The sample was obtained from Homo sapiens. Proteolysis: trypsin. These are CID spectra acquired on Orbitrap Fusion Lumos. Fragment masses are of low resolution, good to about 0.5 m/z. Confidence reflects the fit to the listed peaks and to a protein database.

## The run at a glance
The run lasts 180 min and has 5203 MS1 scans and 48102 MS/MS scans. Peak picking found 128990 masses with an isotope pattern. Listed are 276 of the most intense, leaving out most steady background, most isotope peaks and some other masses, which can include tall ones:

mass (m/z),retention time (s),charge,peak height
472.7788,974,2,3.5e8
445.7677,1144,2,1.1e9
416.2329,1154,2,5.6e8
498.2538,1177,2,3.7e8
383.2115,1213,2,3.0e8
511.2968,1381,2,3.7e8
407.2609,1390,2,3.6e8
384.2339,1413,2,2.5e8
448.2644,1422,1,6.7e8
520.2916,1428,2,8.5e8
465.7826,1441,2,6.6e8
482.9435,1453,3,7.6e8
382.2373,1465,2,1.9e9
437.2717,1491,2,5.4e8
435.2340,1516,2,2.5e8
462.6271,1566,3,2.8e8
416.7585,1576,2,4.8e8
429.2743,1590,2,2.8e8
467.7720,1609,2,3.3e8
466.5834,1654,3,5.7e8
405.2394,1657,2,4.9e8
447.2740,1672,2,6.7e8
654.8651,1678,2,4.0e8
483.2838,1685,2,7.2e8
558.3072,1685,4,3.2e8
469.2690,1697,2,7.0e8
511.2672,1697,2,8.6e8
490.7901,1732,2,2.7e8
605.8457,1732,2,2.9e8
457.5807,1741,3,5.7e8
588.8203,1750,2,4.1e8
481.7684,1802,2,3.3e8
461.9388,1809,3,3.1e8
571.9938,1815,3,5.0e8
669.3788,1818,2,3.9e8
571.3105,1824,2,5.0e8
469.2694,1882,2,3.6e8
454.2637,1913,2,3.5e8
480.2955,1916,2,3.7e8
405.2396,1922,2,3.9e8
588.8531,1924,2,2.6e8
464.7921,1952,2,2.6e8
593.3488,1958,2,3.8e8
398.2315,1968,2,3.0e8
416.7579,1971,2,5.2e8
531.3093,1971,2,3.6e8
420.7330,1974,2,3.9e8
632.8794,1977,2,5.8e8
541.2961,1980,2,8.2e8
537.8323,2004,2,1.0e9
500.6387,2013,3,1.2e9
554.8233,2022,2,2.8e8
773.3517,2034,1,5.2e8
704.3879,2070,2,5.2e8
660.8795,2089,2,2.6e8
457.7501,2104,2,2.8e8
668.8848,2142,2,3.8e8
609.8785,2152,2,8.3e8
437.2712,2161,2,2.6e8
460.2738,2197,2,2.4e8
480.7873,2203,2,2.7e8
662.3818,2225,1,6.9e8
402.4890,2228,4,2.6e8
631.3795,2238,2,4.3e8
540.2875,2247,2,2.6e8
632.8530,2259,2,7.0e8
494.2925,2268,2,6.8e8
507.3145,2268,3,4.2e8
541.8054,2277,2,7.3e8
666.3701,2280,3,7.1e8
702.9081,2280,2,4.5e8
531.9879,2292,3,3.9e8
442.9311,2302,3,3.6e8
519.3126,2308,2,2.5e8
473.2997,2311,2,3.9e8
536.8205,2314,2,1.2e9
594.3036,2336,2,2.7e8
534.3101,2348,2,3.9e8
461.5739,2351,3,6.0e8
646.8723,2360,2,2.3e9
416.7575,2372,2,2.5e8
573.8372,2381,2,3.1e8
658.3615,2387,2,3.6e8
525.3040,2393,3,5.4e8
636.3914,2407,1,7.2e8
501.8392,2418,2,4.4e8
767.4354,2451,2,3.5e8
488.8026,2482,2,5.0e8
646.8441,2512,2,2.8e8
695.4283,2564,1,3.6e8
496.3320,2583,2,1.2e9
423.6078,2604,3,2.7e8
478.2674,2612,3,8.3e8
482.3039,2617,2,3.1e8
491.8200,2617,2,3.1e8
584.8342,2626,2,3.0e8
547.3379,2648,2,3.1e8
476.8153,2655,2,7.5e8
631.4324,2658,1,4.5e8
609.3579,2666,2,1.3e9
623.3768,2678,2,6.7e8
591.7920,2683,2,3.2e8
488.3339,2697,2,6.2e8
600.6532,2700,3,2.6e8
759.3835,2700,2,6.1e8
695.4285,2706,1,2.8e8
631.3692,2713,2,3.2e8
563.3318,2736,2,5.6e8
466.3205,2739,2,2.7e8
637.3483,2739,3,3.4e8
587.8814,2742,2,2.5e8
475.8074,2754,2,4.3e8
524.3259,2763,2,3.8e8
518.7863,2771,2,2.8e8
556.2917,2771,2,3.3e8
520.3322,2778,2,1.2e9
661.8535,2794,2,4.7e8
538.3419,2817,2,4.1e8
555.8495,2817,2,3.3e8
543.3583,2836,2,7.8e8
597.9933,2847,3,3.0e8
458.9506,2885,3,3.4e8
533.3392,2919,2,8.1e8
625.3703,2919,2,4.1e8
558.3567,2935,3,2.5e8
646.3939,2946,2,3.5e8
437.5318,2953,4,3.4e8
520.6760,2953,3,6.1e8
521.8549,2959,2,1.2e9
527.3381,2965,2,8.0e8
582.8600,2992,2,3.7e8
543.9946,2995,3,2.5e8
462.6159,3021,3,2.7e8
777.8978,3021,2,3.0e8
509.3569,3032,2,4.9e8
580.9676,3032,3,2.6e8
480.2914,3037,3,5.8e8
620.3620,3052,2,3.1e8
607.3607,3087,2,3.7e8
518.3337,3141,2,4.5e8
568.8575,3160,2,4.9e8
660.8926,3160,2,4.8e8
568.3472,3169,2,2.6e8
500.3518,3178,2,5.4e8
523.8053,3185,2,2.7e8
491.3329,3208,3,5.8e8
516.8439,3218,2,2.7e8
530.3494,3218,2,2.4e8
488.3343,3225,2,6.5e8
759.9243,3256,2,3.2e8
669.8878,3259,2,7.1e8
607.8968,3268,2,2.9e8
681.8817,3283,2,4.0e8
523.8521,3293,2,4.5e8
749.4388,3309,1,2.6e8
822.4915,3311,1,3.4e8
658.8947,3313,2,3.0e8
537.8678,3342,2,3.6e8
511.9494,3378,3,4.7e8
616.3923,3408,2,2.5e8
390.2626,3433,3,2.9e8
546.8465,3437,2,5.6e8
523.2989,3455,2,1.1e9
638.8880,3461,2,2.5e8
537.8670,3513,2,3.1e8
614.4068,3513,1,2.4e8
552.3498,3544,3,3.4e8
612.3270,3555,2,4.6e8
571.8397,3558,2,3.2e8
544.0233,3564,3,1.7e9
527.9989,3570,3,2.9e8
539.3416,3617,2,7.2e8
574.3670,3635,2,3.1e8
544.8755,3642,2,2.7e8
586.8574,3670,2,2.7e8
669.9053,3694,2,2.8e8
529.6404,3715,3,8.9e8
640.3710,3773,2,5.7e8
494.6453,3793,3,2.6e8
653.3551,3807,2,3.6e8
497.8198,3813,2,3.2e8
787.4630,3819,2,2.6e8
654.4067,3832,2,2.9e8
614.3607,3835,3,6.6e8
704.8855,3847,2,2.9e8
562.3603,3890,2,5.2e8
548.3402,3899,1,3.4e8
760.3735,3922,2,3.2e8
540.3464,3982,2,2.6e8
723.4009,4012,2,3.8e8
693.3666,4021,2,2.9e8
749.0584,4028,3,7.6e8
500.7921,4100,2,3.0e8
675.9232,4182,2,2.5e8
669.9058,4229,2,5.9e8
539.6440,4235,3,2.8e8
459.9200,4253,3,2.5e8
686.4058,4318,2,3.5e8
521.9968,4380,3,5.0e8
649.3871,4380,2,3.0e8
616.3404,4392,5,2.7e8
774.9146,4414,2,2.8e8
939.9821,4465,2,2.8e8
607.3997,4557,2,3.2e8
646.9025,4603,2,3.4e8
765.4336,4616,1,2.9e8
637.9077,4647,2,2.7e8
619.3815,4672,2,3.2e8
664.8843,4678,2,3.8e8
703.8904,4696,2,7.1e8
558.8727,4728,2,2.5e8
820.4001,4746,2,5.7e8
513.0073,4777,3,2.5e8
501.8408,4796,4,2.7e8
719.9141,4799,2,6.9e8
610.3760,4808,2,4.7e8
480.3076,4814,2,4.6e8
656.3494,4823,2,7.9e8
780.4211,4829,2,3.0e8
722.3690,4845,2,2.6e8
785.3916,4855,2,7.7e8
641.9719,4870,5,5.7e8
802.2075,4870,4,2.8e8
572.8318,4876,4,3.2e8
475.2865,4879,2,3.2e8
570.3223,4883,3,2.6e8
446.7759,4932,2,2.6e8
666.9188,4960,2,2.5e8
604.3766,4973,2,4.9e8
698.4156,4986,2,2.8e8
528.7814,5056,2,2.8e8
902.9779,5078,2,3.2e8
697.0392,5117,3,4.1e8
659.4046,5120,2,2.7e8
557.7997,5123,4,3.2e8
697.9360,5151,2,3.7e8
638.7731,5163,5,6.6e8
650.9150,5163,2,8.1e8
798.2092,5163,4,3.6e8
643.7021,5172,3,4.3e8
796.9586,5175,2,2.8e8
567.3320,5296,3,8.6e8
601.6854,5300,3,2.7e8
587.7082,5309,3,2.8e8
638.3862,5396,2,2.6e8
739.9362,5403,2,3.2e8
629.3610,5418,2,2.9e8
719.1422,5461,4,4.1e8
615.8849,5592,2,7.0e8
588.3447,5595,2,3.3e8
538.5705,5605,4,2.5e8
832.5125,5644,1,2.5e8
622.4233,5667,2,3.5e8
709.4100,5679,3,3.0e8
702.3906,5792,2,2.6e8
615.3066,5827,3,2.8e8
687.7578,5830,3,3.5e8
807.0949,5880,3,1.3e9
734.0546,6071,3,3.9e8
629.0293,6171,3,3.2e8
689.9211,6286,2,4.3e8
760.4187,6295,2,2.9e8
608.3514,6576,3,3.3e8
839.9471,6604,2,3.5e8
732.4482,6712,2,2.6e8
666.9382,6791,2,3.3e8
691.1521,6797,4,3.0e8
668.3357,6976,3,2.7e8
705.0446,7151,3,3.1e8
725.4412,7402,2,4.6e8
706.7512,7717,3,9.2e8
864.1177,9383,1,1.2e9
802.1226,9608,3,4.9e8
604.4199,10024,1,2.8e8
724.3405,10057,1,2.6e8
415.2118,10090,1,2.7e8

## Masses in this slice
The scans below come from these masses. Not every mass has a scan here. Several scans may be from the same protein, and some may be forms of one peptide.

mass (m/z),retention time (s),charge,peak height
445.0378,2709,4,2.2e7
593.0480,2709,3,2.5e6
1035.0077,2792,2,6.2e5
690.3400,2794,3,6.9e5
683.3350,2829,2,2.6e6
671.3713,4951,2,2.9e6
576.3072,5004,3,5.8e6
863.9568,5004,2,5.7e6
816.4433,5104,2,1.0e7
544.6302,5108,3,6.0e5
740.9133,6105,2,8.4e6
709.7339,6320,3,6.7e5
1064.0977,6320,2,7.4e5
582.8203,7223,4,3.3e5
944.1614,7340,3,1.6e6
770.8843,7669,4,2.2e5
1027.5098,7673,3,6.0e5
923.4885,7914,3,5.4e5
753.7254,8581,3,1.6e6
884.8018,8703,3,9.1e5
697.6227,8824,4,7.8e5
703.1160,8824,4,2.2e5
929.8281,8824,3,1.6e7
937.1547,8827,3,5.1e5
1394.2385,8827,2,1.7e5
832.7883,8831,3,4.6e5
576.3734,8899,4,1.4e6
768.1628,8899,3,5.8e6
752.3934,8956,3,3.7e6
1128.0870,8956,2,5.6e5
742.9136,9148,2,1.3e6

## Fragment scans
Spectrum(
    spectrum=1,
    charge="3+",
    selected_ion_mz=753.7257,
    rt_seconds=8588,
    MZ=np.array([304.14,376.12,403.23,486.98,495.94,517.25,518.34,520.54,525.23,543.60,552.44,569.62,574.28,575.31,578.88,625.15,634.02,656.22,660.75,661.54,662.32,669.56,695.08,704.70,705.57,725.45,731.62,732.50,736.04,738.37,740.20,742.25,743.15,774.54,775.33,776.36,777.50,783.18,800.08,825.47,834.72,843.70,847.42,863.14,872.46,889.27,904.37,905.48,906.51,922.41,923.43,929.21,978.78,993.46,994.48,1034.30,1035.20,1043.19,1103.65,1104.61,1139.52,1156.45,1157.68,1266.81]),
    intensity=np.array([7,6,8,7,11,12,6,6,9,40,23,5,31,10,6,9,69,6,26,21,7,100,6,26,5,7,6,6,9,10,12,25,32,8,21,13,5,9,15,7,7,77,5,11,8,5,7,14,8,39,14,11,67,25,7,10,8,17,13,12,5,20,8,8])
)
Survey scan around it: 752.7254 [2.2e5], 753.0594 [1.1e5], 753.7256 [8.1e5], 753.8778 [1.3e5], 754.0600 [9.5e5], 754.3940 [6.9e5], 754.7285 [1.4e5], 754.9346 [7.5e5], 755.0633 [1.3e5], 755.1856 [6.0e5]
Potential peptides:
#1 (+229.16)-QW(+3.99)LIDTLYAFNSGNVER	80%
#2 something unlisted	20%
Protein: 26S proteasome non-ATPase regulatory subunit 13 (PSMD13, Q9UNM6), if the peptide is right
Peak annotations: y2 at 304.14, y3 at 403.23, y4 at 517.25, y4 isotope at 518.34, b7++ at 552.44, y5 at 574.28, y5 isotope at 575.31, y10++ at 578.88, b8++ at 634.02, b9++ at 669.56, b10++ or y13++ at 743.15, b4 at 774.54, y7 at 775.33, y7 isotope at 776.36, y14++ or b11++ at 800.08, b12++ at 843.70, y15-H2O++ at 847.42, b13-H2O++ at 863.14, y8-H2O at 904.37, y8 at 922.41, y8 isotope at 923.43, b14++ at 929.21, b15++ at 978.78, y9 at 993.46, y9 isotope at 994.48, b16-H2O++ at 1034.30, b16++ at 1043.19, b7 at 1103.65, b7 isotope at 1104.61, y10-NH3 at 1139.52, y10 at 1156.45, b8 at 1266.81

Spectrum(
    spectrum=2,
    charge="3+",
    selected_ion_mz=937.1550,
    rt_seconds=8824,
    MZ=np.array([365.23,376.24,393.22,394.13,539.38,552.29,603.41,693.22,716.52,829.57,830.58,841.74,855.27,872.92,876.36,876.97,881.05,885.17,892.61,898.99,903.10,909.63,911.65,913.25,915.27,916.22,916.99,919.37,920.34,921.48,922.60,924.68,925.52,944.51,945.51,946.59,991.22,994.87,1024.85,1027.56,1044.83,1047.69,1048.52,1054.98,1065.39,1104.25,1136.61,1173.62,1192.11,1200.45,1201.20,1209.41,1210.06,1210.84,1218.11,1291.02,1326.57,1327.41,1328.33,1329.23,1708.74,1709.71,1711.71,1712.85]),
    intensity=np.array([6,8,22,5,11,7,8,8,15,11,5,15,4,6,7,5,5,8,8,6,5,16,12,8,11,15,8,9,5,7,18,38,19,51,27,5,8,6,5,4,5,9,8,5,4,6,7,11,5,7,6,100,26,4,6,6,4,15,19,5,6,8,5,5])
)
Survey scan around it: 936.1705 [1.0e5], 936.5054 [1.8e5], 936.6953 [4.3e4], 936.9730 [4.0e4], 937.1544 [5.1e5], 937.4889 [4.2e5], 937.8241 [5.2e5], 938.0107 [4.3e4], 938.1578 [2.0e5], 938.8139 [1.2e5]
Potential peptides:
#1 (+229.16)-YPLIIDPSGQATEFIMNEYK(+229.16) + a sodium ion in place of a proton (+21.982 Da) (site open)	90%
Protein: Cytoplasmic dynein 1 heavy chain 1 (DYNC1H1, Q14204)
Peak annotations: a1 at 365.23, y1 at 376.24, b1 at 393.22, b1 isotope at 394.13, y2 at 539.38, b3 at 603.41, b11++ at 693.22, b4 at 716.52, b5 at 829.57, b5 isotope at 830.58, y12++ at 841.74, y13++ at 885.17, b14++ at 892.61, y14-H2O++ at 924.68, b6 at 944.51, b6 isotope at 945.51, y15++ at 991.22, y16++ at 1047.69, y17++ at 1104.25, y7 at 1173.62, y19++ at 1209.41

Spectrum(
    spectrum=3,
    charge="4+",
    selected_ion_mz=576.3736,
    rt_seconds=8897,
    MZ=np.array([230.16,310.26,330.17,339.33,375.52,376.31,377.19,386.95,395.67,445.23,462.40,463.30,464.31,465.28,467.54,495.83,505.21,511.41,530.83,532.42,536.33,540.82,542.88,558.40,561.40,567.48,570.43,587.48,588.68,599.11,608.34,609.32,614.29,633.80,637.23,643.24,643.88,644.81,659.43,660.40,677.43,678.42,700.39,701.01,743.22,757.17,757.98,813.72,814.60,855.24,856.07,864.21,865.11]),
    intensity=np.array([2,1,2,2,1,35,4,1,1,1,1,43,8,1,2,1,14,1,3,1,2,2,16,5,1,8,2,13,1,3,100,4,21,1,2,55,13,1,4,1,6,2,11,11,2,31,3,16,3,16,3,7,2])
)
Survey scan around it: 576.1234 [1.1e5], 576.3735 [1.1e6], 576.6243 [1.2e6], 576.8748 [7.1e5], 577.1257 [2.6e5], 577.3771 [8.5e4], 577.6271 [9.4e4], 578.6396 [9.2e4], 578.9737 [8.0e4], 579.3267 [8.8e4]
Potential peptides:
#1 (+229.16)-LK(+229.16)VNFLPEIITLSK(+229.16)	99%
Protein: Cytoplasmic dynein 1 heavy chain 1 (DYNC1H1, Q14204)
Peak annotations: y1 at 376.31, y1 isotope at 377.19, y2 at 463.30, y2 isotope at 464.31, b5++ at 530.83, y3-H2O at 558.40, b6++ at 587.48, y4-H2O at 659.43, y4-H2O isotope at 660.40, y4 at 677.43, y4 isotope at 678.42, b8++ or b2 at 700.39, b9++ at 757.17, b10++ at 813.72, b11-H2O++ at 855.24, b11++ at 864.21

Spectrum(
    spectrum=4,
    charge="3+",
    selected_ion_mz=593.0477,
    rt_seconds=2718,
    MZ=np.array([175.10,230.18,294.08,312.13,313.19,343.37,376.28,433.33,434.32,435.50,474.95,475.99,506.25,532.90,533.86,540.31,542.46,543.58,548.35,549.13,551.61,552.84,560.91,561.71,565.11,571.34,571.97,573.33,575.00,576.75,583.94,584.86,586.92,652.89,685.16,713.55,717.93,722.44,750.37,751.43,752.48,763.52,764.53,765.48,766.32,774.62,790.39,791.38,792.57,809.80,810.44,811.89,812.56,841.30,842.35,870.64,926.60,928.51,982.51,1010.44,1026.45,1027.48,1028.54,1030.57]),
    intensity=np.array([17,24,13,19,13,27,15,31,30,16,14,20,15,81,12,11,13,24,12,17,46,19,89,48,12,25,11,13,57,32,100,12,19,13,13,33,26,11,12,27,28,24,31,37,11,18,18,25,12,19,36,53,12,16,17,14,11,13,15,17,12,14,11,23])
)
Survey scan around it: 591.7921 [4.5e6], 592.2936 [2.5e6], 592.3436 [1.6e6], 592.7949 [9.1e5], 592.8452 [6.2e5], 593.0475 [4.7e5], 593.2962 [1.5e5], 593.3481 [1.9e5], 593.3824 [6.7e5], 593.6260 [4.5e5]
Potential peptides:
#1 (+229.16)-IIQEPPHK(+229.16)K(+229.16)	95%
Protein: Transcription elongation regulator 1 (TCERG1, O14776)
Peak annotations: b1 at 343.37, y1 at 376.28, y5++ at 532.90, b4 at 713.55, y8++ at 717.93, b5 at 810.44, y3 at 870.64

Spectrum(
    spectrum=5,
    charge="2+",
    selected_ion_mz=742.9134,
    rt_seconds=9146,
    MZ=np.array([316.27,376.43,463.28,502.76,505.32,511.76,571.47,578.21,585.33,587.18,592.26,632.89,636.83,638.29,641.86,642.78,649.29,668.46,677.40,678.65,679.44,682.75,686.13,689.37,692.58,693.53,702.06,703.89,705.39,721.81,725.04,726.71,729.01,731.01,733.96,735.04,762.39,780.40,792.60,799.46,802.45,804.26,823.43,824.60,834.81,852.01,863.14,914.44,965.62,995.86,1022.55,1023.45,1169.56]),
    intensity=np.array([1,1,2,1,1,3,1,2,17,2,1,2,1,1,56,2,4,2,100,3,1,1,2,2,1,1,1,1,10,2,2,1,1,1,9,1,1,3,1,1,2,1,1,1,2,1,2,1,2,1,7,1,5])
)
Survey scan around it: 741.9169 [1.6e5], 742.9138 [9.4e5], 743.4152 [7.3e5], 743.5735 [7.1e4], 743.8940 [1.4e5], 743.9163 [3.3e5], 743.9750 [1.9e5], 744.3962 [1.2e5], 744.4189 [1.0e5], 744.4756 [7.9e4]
Potential peptides:
#1 (+229.16)-FQSISTEFLAL	90%
Protein: Cytoplasmic dynein 1 heavy chain 1 (DYNC1H1, Q14204)
Peak annotations: a4 at 677.40, b4 at 705.39, prec-H2O++ at 733.96, y7 at 780.40, b7 at 1022.55, b7 isotope at 1023.45, b8 at 1169.56

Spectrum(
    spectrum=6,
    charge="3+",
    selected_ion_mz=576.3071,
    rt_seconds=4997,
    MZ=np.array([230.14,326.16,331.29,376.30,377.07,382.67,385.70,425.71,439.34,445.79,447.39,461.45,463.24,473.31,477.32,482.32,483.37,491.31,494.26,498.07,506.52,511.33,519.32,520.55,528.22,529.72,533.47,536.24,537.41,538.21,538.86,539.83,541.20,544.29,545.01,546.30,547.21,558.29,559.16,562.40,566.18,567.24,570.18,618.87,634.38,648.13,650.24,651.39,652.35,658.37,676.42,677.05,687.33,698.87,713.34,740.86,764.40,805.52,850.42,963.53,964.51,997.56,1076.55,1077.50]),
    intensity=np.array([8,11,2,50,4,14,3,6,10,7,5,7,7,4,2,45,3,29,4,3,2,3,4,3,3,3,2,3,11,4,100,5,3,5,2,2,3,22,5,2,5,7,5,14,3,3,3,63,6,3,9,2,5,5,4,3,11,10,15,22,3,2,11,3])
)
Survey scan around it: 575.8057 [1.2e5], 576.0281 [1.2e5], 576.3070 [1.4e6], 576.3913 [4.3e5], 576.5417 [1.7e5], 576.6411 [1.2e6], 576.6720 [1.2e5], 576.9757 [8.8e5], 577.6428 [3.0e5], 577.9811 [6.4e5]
Potential peptides:
#1 (+229.16)-GGDEVYLLC(+57.02)DK(+229.16)	98%
Protein: Nuclear factor NF-kappa-B p100 subunit (NFKB2, Q00653)
Peak annotations: y3++ or b2-H2O at 326.16, y1 at 376.30, y4++ at 382.67, b6++ at 425.71, y5++ at 439.34, b7++ at 482.32, y2 at 491.31, b8++ at 538.86, b9++ at 618.87, y3 at 651.39, y3 isotope at 652.35, b10++ at 676.42, b5 at 687.33, y4 at 764.40, b6 at 850.42, b7 at 963.53, b7 isotope at 964.51, b8 at 1076.55, b8 isotope at 1077.50

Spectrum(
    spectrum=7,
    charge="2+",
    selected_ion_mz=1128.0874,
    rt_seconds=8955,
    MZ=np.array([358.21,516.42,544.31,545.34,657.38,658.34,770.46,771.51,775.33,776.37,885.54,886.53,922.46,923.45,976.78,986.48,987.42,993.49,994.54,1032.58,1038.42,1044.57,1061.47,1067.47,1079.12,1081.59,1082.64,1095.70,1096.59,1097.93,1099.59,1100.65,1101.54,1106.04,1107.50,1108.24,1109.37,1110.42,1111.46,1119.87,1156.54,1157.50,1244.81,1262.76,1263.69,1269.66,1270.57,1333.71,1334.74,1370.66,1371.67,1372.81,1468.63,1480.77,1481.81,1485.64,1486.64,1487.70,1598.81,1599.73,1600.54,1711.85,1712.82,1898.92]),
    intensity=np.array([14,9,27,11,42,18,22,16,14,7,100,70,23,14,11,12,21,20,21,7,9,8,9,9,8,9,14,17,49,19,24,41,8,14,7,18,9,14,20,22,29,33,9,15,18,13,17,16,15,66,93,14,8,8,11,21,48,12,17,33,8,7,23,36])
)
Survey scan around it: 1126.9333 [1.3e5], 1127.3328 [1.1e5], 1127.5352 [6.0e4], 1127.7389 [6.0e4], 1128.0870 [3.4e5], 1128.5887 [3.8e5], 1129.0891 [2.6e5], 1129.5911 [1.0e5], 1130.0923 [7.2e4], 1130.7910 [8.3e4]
Potential peptides:
#1 (+229.16)-QWLIDTLYAFNSGNVER	99%
Protein: 26S proteasome non-ATPase regulatory subunit 13 (PSMD13, Q9UNM6)
Peak annotations: b1 at 358.21, a2 at 516.42, b2 at 544.31, b2 isotope at 545.34, b3 at 657.38, b3 isotope at 658.34, b4 at 770.46, y7 at 775.33, y7 isotope at 776.37, b5 at 885.54, b5 isotope at 886.53, y8 at 922.46, y8 isotope at 923.45, b6 at 986.48, y9 at 993.49, b7-H2O at 1081.59, b7-NH3 at 1082.64, b7 at 1099.59, y10 at 1156.54, b8 at 1262.76, y11 at 1269.66, b9 at 1333.71, b9 isotope at 1334.74, y12 at 1370.66, y13-NH3 at 1468.63, b10 at 1480.77, y13 at 1485.64, y14 at 1598.81, y15 at 1711.85

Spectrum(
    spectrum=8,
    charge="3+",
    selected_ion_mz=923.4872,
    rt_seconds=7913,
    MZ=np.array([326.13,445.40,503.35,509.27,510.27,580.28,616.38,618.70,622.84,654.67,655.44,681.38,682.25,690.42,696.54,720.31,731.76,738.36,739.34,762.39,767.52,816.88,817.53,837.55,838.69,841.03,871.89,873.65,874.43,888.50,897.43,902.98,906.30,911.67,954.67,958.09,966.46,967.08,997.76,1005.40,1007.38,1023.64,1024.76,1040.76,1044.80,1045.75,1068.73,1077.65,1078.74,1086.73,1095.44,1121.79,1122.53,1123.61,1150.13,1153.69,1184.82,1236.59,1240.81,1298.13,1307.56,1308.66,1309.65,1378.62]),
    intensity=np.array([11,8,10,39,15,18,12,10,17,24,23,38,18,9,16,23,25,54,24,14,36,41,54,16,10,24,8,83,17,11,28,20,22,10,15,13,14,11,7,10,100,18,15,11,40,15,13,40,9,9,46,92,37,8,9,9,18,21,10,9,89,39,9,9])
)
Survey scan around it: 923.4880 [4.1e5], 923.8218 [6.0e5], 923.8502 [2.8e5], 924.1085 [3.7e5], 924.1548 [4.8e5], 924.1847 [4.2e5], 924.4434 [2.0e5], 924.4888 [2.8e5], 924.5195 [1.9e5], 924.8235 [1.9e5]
Potential peptides:
#1 (+229.16)-TLC(+57.02)GTPTYLAPEVLVSVGTAGYNR	90%
Protein: Serine/threonine-protein kinase Chk2 (CHEK2, O96017)
Peak annotations: y4 at 509.27, y4 isotope at 510.27, y5 at 580.28, y6 at 681.38, y6 isotope at 682.25, y7-H2O at 720.31, y7 at 738.36, y7 isotope at 739.34, b5 at 762.39, b12++ at 767.52, b13++ at 816.88, y8 at 837.55, y8 isotope at 838.69, b14++ at 873.65, b16++ at 966.46, y10 at 1023.64, b18++ at 1044.80, b19++ at 1095.44, b20-H2O++ at 1121.79, b8 at 1123.61, b21-H2O++ at 1150.13, b9 at 1236.59, b22++ at 1240.81, b10 at 1307.56, b10 isotope at 1308.66

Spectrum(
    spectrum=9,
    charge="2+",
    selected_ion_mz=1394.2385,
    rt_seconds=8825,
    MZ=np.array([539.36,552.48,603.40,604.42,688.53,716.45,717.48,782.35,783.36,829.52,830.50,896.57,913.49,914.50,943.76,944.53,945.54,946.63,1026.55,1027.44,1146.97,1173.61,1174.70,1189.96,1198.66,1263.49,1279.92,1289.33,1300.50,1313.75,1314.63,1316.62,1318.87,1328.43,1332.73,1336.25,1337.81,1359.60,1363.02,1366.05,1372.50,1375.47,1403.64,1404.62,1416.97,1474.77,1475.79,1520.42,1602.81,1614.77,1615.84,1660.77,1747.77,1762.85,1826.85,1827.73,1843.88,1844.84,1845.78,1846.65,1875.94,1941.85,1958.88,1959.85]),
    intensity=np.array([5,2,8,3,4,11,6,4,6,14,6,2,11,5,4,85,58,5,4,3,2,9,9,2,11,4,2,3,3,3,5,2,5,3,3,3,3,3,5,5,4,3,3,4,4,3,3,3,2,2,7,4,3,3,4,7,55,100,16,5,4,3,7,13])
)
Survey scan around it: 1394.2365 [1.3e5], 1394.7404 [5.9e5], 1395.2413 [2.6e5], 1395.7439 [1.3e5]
Compared with scan 2, the neutral mass is about 21.98 Da lighter. The peaks in common include that scan's b3, b4, b5, b6, y2 and y7.
Potential peptides:
#1 (+229.16)-YPLIIDPSGQATEFIMNEYK(+229.16)	98%
Protein: Cytoplasmic dynein 1 heavy chain 1 (DYNC1H1, Q14204)
Peak annotations: y2 at 539.36, b3 at 603.40, b3 isotope at 604.42, a4 at 688.53, b4 at 716.45, b4 isotope at 717.48, y4 at 782.35, b5 at 829.52, y5 at 913.49, y5 isotope at 914.50, b6 at 944.53, b6 isotope at 945.54, y6 at 1026.55, y6 isotope at 1027.44, y7 at 1173.61, b10 at 1313.75, y9 at 1403.64, y10 at 1474.77, y10 isotope at 1475.79, y11 at 1602.81, b13 at 1614.77, y14-NH3 at 1826.85, y14 at 1843.88, y15-NH3 at 1941.85, y15 at 1958.88

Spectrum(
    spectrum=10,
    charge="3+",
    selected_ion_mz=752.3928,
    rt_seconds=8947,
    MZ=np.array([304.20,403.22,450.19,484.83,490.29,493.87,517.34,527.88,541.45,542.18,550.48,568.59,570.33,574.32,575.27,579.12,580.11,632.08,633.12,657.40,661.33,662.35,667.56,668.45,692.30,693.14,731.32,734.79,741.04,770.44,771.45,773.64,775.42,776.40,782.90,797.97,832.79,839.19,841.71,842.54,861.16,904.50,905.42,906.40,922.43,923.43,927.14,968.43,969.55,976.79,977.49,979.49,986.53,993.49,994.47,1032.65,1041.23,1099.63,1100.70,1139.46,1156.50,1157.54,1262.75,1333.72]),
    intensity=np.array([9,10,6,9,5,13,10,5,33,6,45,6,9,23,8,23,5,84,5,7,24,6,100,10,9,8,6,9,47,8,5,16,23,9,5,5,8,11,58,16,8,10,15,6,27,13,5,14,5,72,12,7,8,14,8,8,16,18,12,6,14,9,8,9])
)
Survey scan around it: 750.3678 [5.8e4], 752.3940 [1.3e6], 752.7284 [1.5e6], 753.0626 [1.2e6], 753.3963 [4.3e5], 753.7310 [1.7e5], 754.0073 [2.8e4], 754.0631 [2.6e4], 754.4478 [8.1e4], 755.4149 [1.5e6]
Same neutral mass as scan 7, at another charge and at about the same time. Shared peaks include that scan's b6, b7, b8, b9, y7, y8, y9 and y10.
Potential peptides:
#1 (+229.16)-QWLIDTLYAFNSGNVER	99%
Protein: 26S proteasome non-ATPase regulatory subunit 13 (PSMD13, Q9UNM6)
Peak annotations: y2 at 304.20, y3 at 403.22, y4 at 517.34, b7++ at 550.48, y5 at 574.32, y5 isotope at 575.27, y10++ at 579.12, b8++ at 632.08, b3 at 657.40, y6 at 661.33, y6 isotope at 662.35, b9++ at 667.56, b10++ at 741.04, b4 at 770.44, y7 at 775.42, y7 isotope at 776.40, b11++ at 797.97, b12++ at 841.71, b13-H2O++ at 861.16, y8-NH3 at 905.42, y8-NH3 isotope at 906.40, y8 at 922.43, y8 isotope at 923.43, b14++ at 927.14, b15++ at 976.79, b6 at 986.53, y9 at 993.49, y9 isotope at 994.47, b16++ at 1041.23, b7 at 1099.63, b7 isotope at 1100.70, y10-NH3 at 1139.46, y10 at 1156.50, y10 isotope at 1157.54, b8 at 1262.75, b9 at 1333.72

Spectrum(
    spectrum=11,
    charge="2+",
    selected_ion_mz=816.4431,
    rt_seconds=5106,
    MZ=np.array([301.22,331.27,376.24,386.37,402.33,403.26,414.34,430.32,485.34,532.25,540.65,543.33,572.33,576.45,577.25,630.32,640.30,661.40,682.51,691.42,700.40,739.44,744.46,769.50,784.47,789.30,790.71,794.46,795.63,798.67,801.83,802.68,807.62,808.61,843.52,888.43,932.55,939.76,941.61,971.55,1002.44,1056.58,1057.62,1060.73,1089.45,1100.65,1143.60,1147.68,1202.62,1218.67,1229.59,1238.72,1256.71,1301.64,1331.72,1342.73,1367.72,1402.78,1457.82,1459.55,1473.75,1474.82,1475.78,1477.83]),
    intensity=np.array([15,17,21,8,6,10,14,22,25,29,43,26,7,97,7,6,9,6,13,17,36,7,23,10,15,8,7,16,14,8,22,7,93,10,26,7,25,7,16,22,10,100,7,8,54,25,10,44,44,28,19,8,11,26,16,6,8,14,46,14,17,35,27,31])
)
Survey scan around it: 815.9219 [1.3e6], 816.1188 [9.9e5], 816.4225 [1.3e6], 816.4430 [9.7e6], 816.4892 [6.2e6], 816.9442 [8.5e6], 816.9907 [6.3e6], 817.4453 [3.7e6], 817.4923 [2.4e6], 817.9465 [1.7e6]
Potential peptides:
#1 (+229.16)-TVLSNVQEELDR	99%
Protein: Cytoplasmic dynein 1 light intermediate chain 2 (DYNC1LI2, O43237)
Peak annotations: b1 at 331.27, a2 at 402.33, y3 at 403.26, b2 at 430.32, y4 at 532.25, b3 at 543.33, b4 at 630.32, y5 at 661.40, b5 at 744.46, y6 at 789.30, prec-H2O++ at 807.62, b6 at 843.52, y7 at 888.43, b7 at 971.55, y8 at 1002.44, y9 at 1089.45, b8 at 1100.65, y10 at 1202.62, b9 at 1229.59, y11 at 1301.64, b10 at 1342.73, b11 at 1457.82

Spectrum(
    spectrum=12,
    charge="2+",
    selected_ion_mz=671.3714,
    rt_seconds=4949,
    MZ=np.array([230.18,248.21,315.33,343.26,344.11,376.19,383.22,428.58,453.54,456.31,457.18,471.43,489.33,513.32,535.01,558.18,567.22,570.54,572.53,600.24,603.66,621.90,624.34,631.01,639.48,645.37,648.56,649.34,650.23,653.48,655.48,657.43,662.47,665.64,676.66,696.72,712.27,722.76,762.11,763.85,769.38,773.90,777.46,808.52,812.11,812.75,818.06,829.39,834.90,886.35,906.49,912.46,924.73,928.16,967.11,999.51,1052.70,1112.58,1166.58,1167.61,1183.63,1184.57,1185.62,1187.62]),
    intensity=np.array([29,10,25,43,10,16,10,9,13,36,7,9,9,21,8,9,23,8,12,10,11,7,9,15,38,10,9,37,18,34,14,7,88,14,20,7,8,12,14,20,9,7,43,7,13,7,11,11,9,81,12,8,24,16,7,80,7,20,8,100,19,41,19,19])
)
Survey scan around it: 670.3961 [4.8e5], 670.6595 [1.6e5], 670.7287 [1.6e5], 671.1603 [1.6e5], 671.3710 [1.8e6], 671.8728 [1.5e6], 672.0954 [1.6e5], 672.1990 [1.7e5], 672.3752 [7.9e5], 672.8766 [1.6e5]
Potential peptides:
#1 (+229.16)-LIGYTFQDR	99%
Protein: Ribonuclease 3 (DROSHA, Q9NRR4)
Peak annotations: a1 at 315.33, b1 at 343.26, b2 at 456.31, b2 isotope at 457.18, b3 at 513.32, prec-H2O++ at 662.47, b5 at 777.46, y6 at 829.39, y7 at 886.35, b6-H2O at 906.49, y8 at 999.51, b7 at 1052.70, b8 at 1167.61

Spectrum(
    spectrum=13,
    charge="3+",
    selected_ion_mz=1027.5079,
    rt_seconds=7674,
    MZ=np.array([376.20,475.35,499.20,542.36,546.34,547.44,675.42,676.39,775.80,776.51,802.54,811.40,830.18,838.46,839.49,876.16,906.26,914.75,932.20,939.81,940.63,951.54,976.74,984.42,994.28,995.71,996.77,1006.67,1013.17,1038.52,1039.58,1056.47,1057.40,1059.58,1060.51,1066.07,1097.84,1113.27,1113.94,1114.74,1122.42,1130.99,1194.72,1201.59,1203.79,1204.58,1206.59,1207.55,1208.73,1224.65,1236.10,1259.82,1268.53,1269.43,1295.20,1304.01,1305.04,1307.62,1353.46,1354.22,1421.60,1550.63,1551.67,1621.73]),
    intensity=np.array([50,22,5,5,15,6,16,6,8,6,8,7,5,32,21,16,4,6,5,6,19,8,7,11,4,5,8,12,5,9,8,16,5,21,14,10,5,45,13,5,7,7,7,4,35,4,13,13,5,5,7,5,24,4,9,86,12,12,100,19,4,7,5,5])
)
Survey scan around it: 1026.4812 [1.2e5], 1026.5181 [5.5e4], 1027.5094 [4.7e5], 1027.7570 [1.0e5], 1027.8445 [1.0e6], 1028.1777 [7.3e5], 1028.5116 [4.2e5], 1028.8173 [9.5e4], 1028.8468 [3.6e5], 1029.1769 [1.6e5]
Potential peptides:
#1 (+229.16)-QIAC(+57.02)DELFTNEAEEYSLYEAVK(+229.16)	99%
Protein: Ubiquitin thioesterase otulin (OTULIN, Q96BN8)
Peak annotations: y1 at 376.20, y2 at 475.35, b3 at 542.36, y3 at 546.34, y3 isotope at 547.44, y4 at 675.42, y4 isotope at 676.39, b11++ at 775.80, b12-H2O++ at 802.54, b12++ at 811.40, y5 at 838.46, y5 isotope at 839.49, b13++ at 876.16, b14++ at 940.63, y6 at 951.54, y7 at 1038.52, y7 isotope at 1039.58, b16-H2O++ at 1056.47, b7 at 1059.58, b7 isotope at 1060.51, b17-H2O++ at 1113.27, b18-H2O++ at 1194.72, y8 at 1201.59, b18++ at 1203.79, b8 at 1206.59, b19++ at 1268.53, b20++ at 1304.01, b9 at 1307.62, b21++ at 1353.46, b10 at 1421.60, b11 at 1550.63, b11 isotope at 1551.67, b12 at 1621.73

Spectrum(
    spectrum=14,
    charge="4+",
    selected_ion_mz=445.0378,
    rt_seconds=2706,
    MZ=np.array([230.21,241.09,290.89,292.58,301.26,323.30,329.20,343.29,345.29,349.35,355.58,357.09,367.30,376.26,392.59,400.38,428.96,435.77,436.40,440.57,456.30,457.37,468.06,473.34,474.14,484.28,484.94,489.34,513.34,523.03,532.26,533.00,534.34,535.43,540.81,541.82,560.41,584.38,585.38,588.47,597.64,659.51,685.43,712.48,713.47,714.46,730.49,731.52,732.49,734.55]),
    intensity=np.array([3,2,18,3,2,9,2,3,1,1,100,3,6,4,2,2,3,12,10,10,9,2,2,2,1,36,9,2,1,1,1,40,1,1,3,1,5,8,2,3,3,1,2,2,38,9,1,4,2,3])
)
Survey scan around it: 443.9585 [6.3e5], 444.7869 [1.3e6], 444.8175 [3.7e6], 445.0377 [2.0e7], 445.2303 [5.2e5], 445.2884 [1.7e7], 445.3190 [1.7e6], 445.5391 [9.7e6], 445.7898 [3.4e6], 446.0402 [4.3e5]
Same neutral mass as scan 4, at another charge and at about the same time. The peaks in common include scan 4's b1, b4, y1 and y5++.
Potential peptides:
#1 (+229.16)-IIQEPPHK(+229.16)K(+229.16)	99%
Protein: Transcription elongation regulator 1 (TCERG1, O14776)
Peak annotations: y4+++ at 323.30, b1 at 343.29, y5+++ at 355.58, y2++ at 367.30, y1 at 376.26, y3++ at 435.77, prec-H2O++++ at 440.57, b2 at 456.30, b2 isotope at 457.37, y4++ at 484.28, y5++ at 533.00, b3 at 584.38, b3 isotope at 585.38, b4 at 713.47, b4 isotope at 714.46

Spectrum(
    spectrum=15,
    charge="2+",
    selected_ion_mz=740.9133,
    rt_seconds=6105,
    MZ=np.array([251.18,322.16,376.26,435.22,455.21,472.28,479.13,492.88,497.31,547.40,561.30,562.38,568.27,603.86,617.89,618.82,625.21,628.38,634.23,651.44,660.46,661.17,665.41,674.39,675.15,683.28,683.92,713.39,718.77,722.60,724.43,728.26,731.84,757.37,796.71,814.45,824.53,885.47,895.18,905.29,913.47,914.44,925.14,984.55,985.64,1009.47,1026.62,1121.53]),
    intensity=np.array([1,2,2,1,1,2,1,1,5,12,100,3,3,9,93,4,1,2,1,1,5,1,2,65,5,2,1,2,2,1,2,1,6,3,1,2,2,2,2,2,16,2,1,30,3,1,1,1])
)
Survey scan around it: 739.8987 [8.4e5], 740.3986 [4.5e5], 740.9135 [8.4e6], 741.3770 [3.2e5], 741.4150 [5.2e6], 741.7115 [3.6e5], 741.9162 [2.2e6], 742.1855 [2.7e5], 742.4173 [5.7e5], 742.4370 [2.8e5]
Potential peptides:
#1 (+229.16)-LEGVEGVAHIID	99%
Protein: Cytoplasmic dynein 1 heavy chain 1 (DYNC1H1, Q14204)
Peak annotations: y4 at 497.31, b9++ at 561.30, y5 at 568.27, b10++ at 617.89, b4 at 628.38, b11++ at 674.39, prec-H2O++ at 731.84, b5 at 757.37, b6 at 814.45, b7 at 913.47, b7 isotope at 914.44, b8 at 984.55, b8 isotope at 985.64

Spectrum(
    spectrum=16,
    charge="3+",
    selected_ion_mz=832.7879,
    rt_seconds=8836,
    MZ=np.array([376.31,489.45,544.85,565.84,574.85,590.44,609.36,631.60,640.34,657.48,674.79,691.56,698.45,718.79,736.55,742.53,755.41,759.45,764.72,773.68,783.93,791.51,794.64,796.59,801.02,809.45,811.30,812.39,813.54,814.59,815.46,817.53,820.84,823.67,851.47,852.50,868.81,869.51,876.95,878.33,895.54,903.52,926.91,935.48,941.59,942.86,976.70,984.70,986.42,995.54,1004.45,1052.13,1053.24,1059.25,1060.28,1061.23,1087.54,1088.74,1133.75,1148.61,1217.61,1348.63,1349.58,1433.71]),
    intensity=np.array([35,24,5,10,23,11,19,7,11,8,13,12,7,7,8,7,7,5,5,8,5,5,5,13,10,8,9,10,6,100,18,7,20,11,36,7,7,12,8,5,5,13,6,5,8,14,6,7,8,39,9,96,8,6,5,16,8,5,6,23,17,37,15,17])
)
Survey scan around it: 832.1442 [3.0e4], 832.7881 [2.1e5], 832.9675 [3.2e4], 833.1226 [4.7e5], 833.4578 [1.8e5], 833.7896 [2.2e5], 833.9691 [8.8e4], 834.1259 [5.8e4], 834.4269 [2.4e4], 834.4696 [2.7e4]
Potential peptides:
#1 (+229.16)-IELIQDFEMPTVC(+57.02)TTIK(+229.16)	99%
Protein: Nucleolar protein 10 (NOL10, Q9BSC4)
Peak annotations: y1 at 376.31, y2 at 489.45, y8-H2O++ at 565.84, y8++ at 574.85, y3 at 590.44, b8++ at 609.36, y9++ at 640.34, b9++ at 674.79, y4 at 691.56, b4 at 698.45, b5-NH3 at 809.45, b12-H2O++ at 814.59, b12++ at 823.67, y5 at 851.47, y5 isotope at 852.50, b13++ at 903.52, b6 at 941.59, b15-H2O++ at 995.54, b16-H2O++ at 1052.13, b16++ at 1061.23, y8 at 1148.61, b8 at 1217.61, b9 at 1348.63, b9 isotope at 1349.58

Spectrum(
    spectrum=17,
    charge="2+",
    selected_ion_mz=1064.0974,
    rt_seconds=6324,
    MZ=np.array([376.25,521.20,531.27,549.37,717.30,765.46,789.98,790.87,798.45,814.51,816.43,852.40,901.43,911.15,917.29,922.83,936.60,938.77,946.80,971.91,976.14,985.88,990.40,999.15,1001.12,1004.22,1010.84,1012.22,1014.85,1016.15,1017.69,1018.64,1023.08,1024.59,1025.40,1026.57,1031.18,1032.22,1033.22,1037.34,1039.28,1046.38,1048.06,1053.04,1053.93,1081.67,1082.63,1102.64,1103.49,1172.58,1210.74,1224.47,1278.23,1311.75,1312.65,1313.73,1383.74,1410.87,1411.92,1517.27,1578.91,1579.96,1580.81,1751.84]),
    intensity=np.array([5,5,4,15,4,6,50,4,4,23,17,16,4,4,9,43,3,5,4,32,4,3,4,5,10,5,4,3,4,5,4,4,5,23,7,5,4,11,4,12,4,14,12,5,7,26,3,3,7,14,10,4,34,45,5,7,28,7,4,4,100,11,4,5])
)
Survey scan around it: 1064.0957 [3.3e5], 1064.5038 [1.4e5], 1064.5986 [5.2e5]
Potential peptides:
#1 YSQAVPAVTEGPIPEVLK(+229.16)	99%
Protein: Cathepsin D (CTSD, P07339)
Peak annotations: y1 at 376.25, a5 at 521.20, b5-H2O at 531.27, b5 at 549.37, b7 at 717.30, y13++ at 789.98, b8-H2O at 798.45, y5 at 814.51, b8 at 816.43, b9 at 917.29, y7 at 1024.59, y7 isotope at 1025.40, b10 at 1046.38, y8 at 1081.67, y8 isotope at 1082.63, b11 at 1103.49, a12 at 1172.58, y9 at 1210.74, y10 at 1311.75, y10 isotope at 1312.65, b13 at 1313.73, y11 at 1410.87, y11 isotope at 1411.92, y13 at 1578.91, y13 isotope at 1579.96, b17 at 1751.84

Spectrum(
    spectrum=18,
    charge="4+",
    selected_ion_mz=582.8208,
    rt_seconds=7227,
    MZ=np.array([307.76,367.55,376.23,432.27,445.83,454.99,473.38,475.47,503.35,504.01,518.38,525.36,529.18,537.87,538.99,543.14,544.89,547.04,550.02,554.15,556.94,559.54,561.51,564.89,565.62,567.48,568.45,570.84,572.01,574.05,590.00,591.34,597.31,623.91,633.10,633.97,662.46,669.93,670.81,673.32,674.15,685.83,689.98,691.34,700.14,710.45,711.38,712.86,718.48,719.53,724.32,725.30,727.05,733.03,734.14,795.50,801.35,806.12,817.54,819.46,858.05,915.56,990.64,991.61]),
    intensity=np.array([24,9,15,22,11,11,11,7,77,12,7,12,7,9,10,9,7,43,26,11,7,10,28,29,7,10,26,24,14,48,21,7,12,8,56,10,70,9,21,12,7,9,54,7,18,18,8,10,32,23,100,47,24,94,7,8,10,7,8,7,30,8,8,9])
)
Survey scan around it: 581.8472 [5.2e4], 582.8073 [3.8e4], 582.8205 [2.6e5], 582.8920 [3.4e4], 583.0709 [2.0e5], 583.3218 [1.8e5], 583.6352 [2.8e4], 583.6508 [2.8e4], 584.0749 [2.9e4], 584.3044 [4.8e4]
Potential peptides:
#1 (+229.16)-LRDLYDK(+229.16)FEEELGSR	99%
Protein: Ribonuclease 3 (DROSHA, Q9NRR4)
Peak annotations: b3++ at 307.76, y4 at 432.27, b5++ at 445.83, b6++ at 503.35, y5-H2O at 543.14, b9+++ at 547.04, b3-NH3 at 597.31, b11+++ at 633.10, y9++ at 662.46, b12+++ at 670.81, y6 or b13+++ at 689.98, y11++ at 801.35, y12++ at 858.05, y13++ at 915.56

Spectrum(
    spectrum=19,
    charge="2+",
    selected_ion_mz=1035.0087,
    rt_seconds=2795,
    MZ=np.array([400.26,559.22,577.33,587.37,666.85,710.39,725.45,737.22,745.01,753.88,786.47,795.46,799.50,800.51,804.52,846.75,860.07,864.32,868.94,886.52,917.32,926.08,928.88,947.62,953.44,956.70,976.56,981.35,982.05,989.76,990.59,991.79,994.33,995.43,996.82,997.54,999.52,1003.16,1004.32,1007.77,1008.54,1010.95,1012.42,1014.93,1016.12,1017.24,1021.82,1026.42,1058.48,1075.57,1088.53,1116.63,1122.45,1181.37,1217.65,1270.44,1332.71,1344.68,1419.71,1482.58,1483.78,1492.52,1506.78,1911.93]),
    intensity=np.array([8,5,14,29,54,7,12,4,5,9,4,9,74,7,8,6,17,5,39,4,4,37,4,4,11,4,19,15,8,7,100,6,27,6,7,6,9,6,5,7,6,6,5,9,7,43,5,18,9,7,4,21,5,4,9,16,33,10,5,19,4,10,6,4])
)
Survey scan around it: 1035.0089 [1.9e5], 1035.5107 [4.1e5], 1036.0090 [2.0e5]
Potential peptides:
#1 (+229.16)-K(+229.16)PDSMVTN(+0.98)SSTENEA	99%
Protein: Cytoplasmic dynein 1 light intermediate chain 2 (DYNC1LI2, O43237)
Peak annotations: b1 at 587.37, b8++ at 666.85, b9++ at 710.39, y7 at 737.22, b10++ at 753.88, b11-H2O++ at 795.46, b3 at 799.50, b3 isotope at 800.51, b11++ at 804.52, b12-H2O++ at 860.07, b12++ at 868.94, b4 at 886.52, b13++ at 926.08, y9 at 953.44, b14++ at 990.59, b5-H2O at 999.52, a6 at 1088.53, b6 at 1116.63, b7 at 1217.65, y12 at 1270.44, b8 at 1332.71, b9 at 1419.71, y14 at 1482.58, y14 isotope at 1483.78, b10 at 1506.78

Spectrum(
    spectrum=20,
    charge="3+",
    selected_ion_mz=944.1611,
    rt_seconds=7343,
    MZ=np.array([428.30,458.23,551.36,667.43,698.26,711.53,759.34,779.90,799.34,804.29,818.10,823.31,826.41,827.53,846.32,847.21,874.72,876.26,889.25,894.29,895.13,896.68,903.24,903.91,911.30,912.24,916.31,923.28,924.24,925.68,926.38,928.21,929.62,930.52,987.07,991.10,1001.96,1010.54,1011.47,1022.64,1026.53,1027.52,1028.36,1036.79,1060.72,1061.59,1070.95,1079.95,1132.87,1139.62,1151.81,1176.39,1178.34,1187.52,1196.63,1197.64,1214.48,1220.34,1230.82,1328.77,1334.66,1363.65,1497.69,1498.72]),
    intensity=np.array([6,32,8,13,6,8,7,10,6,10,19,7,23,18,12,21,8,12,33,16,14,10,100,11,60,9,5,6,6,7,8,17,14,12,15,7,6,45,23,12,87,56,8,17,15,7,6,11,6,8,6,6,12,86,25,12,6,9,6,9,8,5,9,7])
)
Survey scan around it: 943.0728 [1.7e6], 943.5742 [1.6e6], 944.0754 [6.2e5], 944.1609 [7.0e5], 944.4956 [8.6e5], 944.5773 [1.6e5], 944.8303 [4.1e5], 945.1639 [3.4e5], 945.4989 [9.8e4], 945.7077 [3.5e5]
Potential peptides:
#1 (+229.16)-YSAFQLAPFQDHGLPAVSVDSPVR	99%
Protein: USP6 N-terminal-like protein (USP6NL, Q92738)
Peak annotations: y4 at 458.23, b3 at 551.36, y13++ at 667.43, b4 at 698.26, y7 at 759.34, y15-H2O++ at 779.90, b12++ at 818.10, b5 at 826.41, b13++ at 846.32, b14++ at 903.24, y17++ at 911.30, y9 at 929.62, b16++ at 987.07, b7 at 1010.54, b7 isotope at 1011.47, y10 at 1026.53, y10 isotope at 1027.52, b17++ at 1036.79, b18++ at 1079.95, y11 at 1139.62, b20++ at 1187.52, y12 at 1196.63, y12 isotope at 1197.64, b21++ at 1230.82, b23++ at 1328.77, b11 at 1497.69, b11 isotope at 1498.72

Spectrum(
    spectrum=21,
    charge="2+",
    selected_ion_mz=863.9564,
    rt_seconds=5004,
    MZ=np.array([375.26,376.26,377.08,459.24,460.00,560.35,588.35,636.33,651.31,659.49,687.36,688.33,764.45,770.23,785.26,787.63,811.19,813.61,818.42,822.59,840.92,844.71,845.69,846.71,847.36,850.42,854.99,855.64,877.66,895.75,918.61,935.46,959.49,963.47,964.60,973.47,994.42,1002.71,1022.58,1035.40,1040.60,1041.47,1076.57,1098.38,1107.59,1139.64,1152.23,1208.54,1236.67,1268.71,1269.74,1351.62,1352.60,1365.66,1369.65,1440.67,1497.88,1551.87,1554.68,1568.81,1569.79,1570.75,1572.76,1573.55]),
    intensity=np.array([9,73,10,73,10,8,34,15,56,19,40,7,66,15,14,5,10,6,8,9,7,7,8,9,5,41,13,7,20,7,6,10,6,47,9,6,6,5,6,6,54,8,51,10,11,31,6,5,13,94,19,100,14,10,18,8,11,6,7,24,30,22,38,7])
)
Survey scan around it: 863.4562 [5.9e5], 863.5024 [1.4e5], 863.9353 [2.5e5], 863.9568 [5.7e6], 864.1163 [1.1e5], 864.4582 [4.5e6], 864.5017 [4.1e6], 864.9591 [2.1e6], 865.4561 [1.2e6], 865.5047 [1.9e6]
Same neutral mass as scan 6, in a different charge state and at about the same time. Recurring here: that scan's b5, b6, b7, b8, y1, y3 and y4.
Potential peptides:
#1 (+229.16)-GGDEVYLLC(+57.02)DK(+229.16)	99%
Protein: Nuclear factor NF-kappa-B p100 subunit (NFKB2, Q00653)
Peak annotations: y1 at 376.26, y1 isotope at 377.08, b3 at 459.24, a4 at 560.35, b4 at 588.35, y3 at 651.31, b5 at 687.36, b5 isotope at 688.33, y4 at 764.45, b6 at 850.42, prec-H2O++ at 854.99, y5 at 877.66, a7 at 935.46, b7 at 963.47, b7 isotope at 964.60, y6-H2O at 1022.58, y6 at 1040.60, y6 isotope at 1041.47, b8 at 1076.57, y7 at 1139.64, a9 at 1208.54, b9 at 1236.67, y8 at 1268.71, y8 isotope at 1269.74, b10 at 1351.62, b10 isotope at 1352.60, y9-H2O at 1365.66, y10 at 1440.67

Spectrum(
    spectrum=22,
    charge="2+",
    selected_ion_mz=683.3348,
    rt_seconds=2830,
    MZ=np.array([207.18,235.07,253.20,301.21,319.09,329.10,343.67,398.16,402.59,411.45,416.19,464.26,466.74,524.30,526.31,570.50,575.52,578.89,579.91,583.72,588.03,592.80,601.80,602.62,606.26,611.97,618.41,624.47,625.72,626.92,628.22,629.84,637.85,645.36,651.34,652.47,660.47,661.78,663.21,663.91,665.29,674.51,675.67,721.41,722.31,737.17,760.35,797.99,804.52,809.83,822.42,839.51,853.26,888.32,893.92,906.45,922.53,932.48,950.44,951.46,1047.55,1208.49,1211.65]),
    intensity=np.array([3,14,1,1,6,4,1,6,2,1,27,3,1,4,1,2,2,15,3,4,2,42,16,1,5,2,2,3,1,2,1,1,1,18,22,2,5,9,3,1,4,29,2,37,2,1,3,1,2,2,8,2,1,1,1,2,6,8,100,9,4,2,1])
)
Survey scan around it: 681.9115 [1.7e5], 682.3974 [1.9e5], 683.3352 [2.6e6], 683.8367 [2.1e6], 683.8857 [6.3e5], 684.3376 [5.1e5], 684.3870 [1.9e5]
Potential peptides:
#1 (+229.16)-FTQDTQPHY	99%
Protein: Cytoplasmic dynein 1 heavy chain 1 (DYNC1H1, Q14204)
Peak annotations: y2 at 319.09, y3-H2O at 398.16, y3 at 416.19, b8++ at 592.80, b3 at 606.26, y5 at 645.36, prec-H2O++ at 674.51, b4 at 721.41, b4 isotope at 722.31, y6 at 760.35, b5 at 822.42, a6 at 922.53, b6-H2O at 932.48, b6 at 950.44, b6 isotope at 951.46, b7 at 1047.55

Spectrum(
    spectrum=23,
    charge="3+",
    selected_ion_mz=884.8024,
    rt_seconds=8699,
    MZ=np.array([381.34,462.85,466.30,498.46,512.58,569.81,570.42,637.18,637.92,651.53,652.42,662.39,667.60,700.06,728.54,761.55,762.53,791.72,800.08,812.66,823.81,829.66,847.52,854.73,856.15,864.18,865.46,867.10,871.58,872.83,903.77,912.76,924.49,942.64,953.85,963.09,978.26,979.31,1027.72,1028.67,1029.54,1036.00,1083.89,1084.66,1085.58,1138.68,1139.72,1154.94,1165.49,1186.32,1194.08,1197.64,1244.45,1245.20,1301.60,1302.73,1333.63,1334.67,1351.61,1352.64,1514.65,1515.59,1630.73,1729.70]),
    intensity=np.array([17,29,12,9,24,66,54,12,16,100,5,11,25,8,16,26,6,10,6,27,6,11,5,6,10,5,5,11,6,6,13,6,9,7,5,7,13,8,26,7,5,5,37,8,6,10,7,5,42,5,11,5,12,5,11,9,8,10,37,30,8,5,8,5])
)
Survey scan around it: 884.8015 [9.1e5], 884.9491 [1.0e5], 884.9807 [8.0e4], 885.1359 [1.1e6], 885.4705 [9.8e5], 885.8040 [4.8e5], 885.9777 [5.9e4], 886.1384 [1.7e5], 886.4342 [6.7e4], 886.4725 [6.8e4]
Potential peptides:
#1 (+229.16)-HVPVVYVDYPGPASLTQIYGTF	99%
Protein: Cytoplasmic dynein 1 heavy chain 1 (DYNC1H1, Q14204)
Peak annotations: b5++ at 381.34, b6++ at 462.85, b2 at 466.30, b7++ at 512.58, b8++ at 569.81, b9++ at 651.53, b4 at 662.39, b10++ at 700.06, y6 or b11++ at 728.54, b5 at 761.55, b5 isotope at 762.53, b13++ at 812.66, y7 at 829.66, b14++ at 856.15, b15-H2O++ at 903.77, b15++ at 912.76, b6 or y8-H2O at 924.49, y8 at 942.64, b16++ at 963.09, b18++ at 1083.89, b8 at 1138.68, b8 isotope at 1139.72, b19++ at 1165.49, b20++ at 1194.08, y11 at 1197.64, b21++ at 1244.45, b9 at 1301.60, b9 isotope at 1302.73, y13-H2O at 1333.63, y13-NH3 at 1334.67, y13 at 1351.61, y13 isotope at 1352.64, y14 at 1514.65, y14 isotope at 1515.59

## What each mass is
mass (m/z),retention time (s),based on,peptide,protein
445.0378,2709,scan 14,(+229.16)-IIQEPPHK(+229.16)K(+229.16),TCERG1
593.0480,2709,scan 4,(+229.16)-IIQEPPHK(+229.16)K(+229.16),TCERG1
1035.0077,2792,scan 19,(+229.16)-K(+229.16)PDSMVTN(+0.98)SSTENEA,DYNC1LI2
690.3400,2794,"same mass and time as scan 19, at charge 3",(+229.16)-K(+229.16)PDSMVTN(+0.98)SSTENEA,DYNC1LI2
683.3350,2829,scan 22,(+229.16)-FTQDTQPHY,DYNC1H1
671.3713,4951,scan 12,(+229.16)-LIGYTFQDR,DROSHA
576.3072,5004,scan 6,(+229.16)-GGDEVYLLC(+57.02)DK(+229.16),NFKB2
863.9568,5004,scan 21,(+229.16)-GGDEVYLLC(+57.02)DK(+229.16),NFKB2
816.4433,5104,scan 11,(+229.16)-TVLSNVQEELDR,DYNC1LI2
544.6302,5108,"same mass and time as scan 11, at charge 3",(+229.16)-TVLSNVQEELDR,DYNC1LI2
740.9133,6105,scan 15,(+229.16)-LEGVEGVAHIID,DYNC1H1
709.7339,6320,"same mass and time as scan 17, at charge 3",YSQAVPAVTEGPIPEVLK(+229.16),CTSD
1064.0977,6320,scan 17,YSQAVPAVTEGPIPEVLK(+229.16),CTSD
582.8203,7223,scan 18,(+229.16)-LRDLYDK(+229.16)FEEELGSR,DROSHA
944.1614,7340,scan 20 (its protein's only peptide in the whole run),(+229.16)-YSAFQLAPFQDHGLPAVSVDSPVR,USP6NL (rests on one peptide)
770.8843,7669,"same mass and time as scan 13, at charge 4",(+229.16)-QIAC(+57.02)DELFTNEAEEYSLYEAVK(+229.16),OTULIN
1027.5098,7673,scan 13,(+229.16)-QIAC(+57.02)DELFTNEAEEYSLYEAVK(+229.16),OTULIN
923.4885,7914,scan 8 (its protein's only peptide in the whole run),(+229.16)-TLC(+57.02)GTPTYLAPEVLVSVGTAGYNR,CHEK2 (rests on one peptide)
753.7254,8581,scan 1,(+229.16)-QW(+3.99)LIDTLYAFNSGNVER (uncertain),"PSMD13, if the peptide is right"
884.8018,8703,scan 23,(+229.16)-HVPVVYVDYPGPASLTQIYGTF,DYNC1H1
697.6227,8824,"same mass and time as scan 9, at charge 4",(+229.16)-YPLIIDPSGQATEFIMNEYK(+229.16),DYNC1H1
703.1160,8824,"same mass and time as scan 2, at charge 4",(+229.16)-YPLIIDPSGQATEFIMNEYK(+229.16) with a sodium ion in place of a proton (+21.982 Da); the site is not settled,DYNC1H1
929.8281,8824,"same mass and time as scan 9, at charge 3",(+229.16)-YPLIIDPSGQATEFIMNEYK(+229.16),DYNC1H1
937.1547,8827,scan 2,"(+229.16)-YPLIIDPSGQATEFIMNEYK(+229.16) and a sodium ion in place of a proton (+21.982 Da), position not fixed by the fragments",DYNC1H1
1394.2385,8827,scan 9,(+229.16)-YPLIIDPSGQATEFIMNEYK(+229.16),DYNC1H1
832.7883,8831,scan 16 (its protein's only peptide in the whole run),(+229.16)-IELIQDFEMPTVC(+57.02)TTIK(+229.16),NOL10 (rests on one peptide)
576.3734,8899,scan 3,(+229.16)-LK(+229.16)VNFLPEIITLSK(+229.16),DYNC1H1
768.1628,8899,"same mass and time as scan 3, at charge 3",(+229.16)-LK(+229.16)VNFLPEIITLSK(+229.16),DYNC1H1
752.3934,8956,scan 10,(+229.16)-QWLIDTLYAFNSGNVER,PSMD13
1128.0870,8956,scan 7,(+229.16)-QWLIDTLYAFNSGNVER,PSMD13
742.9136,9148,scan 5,(+229.16)-FQSISTEFLAL,DYNC1H1

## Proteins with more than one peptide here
- Scans 2, 3, 5, 9, 15, 22 and 23: 6 peptides of Cytoplasmic dynein 1 heavy chain 1 (DYNC1H1, Q14204). These scans cover residues 735-748, 1568-1578, 2244-2255, 2730-2751, 2784-2792 and 3586-3605 of its 4646 residues.
- Scans 11 and 19: 2 peptides of Cytoplasmic dynein 1 light intermediate chain 2 (DYNC1LI2, O43237). These scans cover residues 463-474 and 478-492 of its 492 residues.
- Scans 12 and 18: 2 peptides of Ribonuclease 3 (DROSHA, Q9NRR4). These scans cover residues 441-455 and 882-890 of its 1374 residues.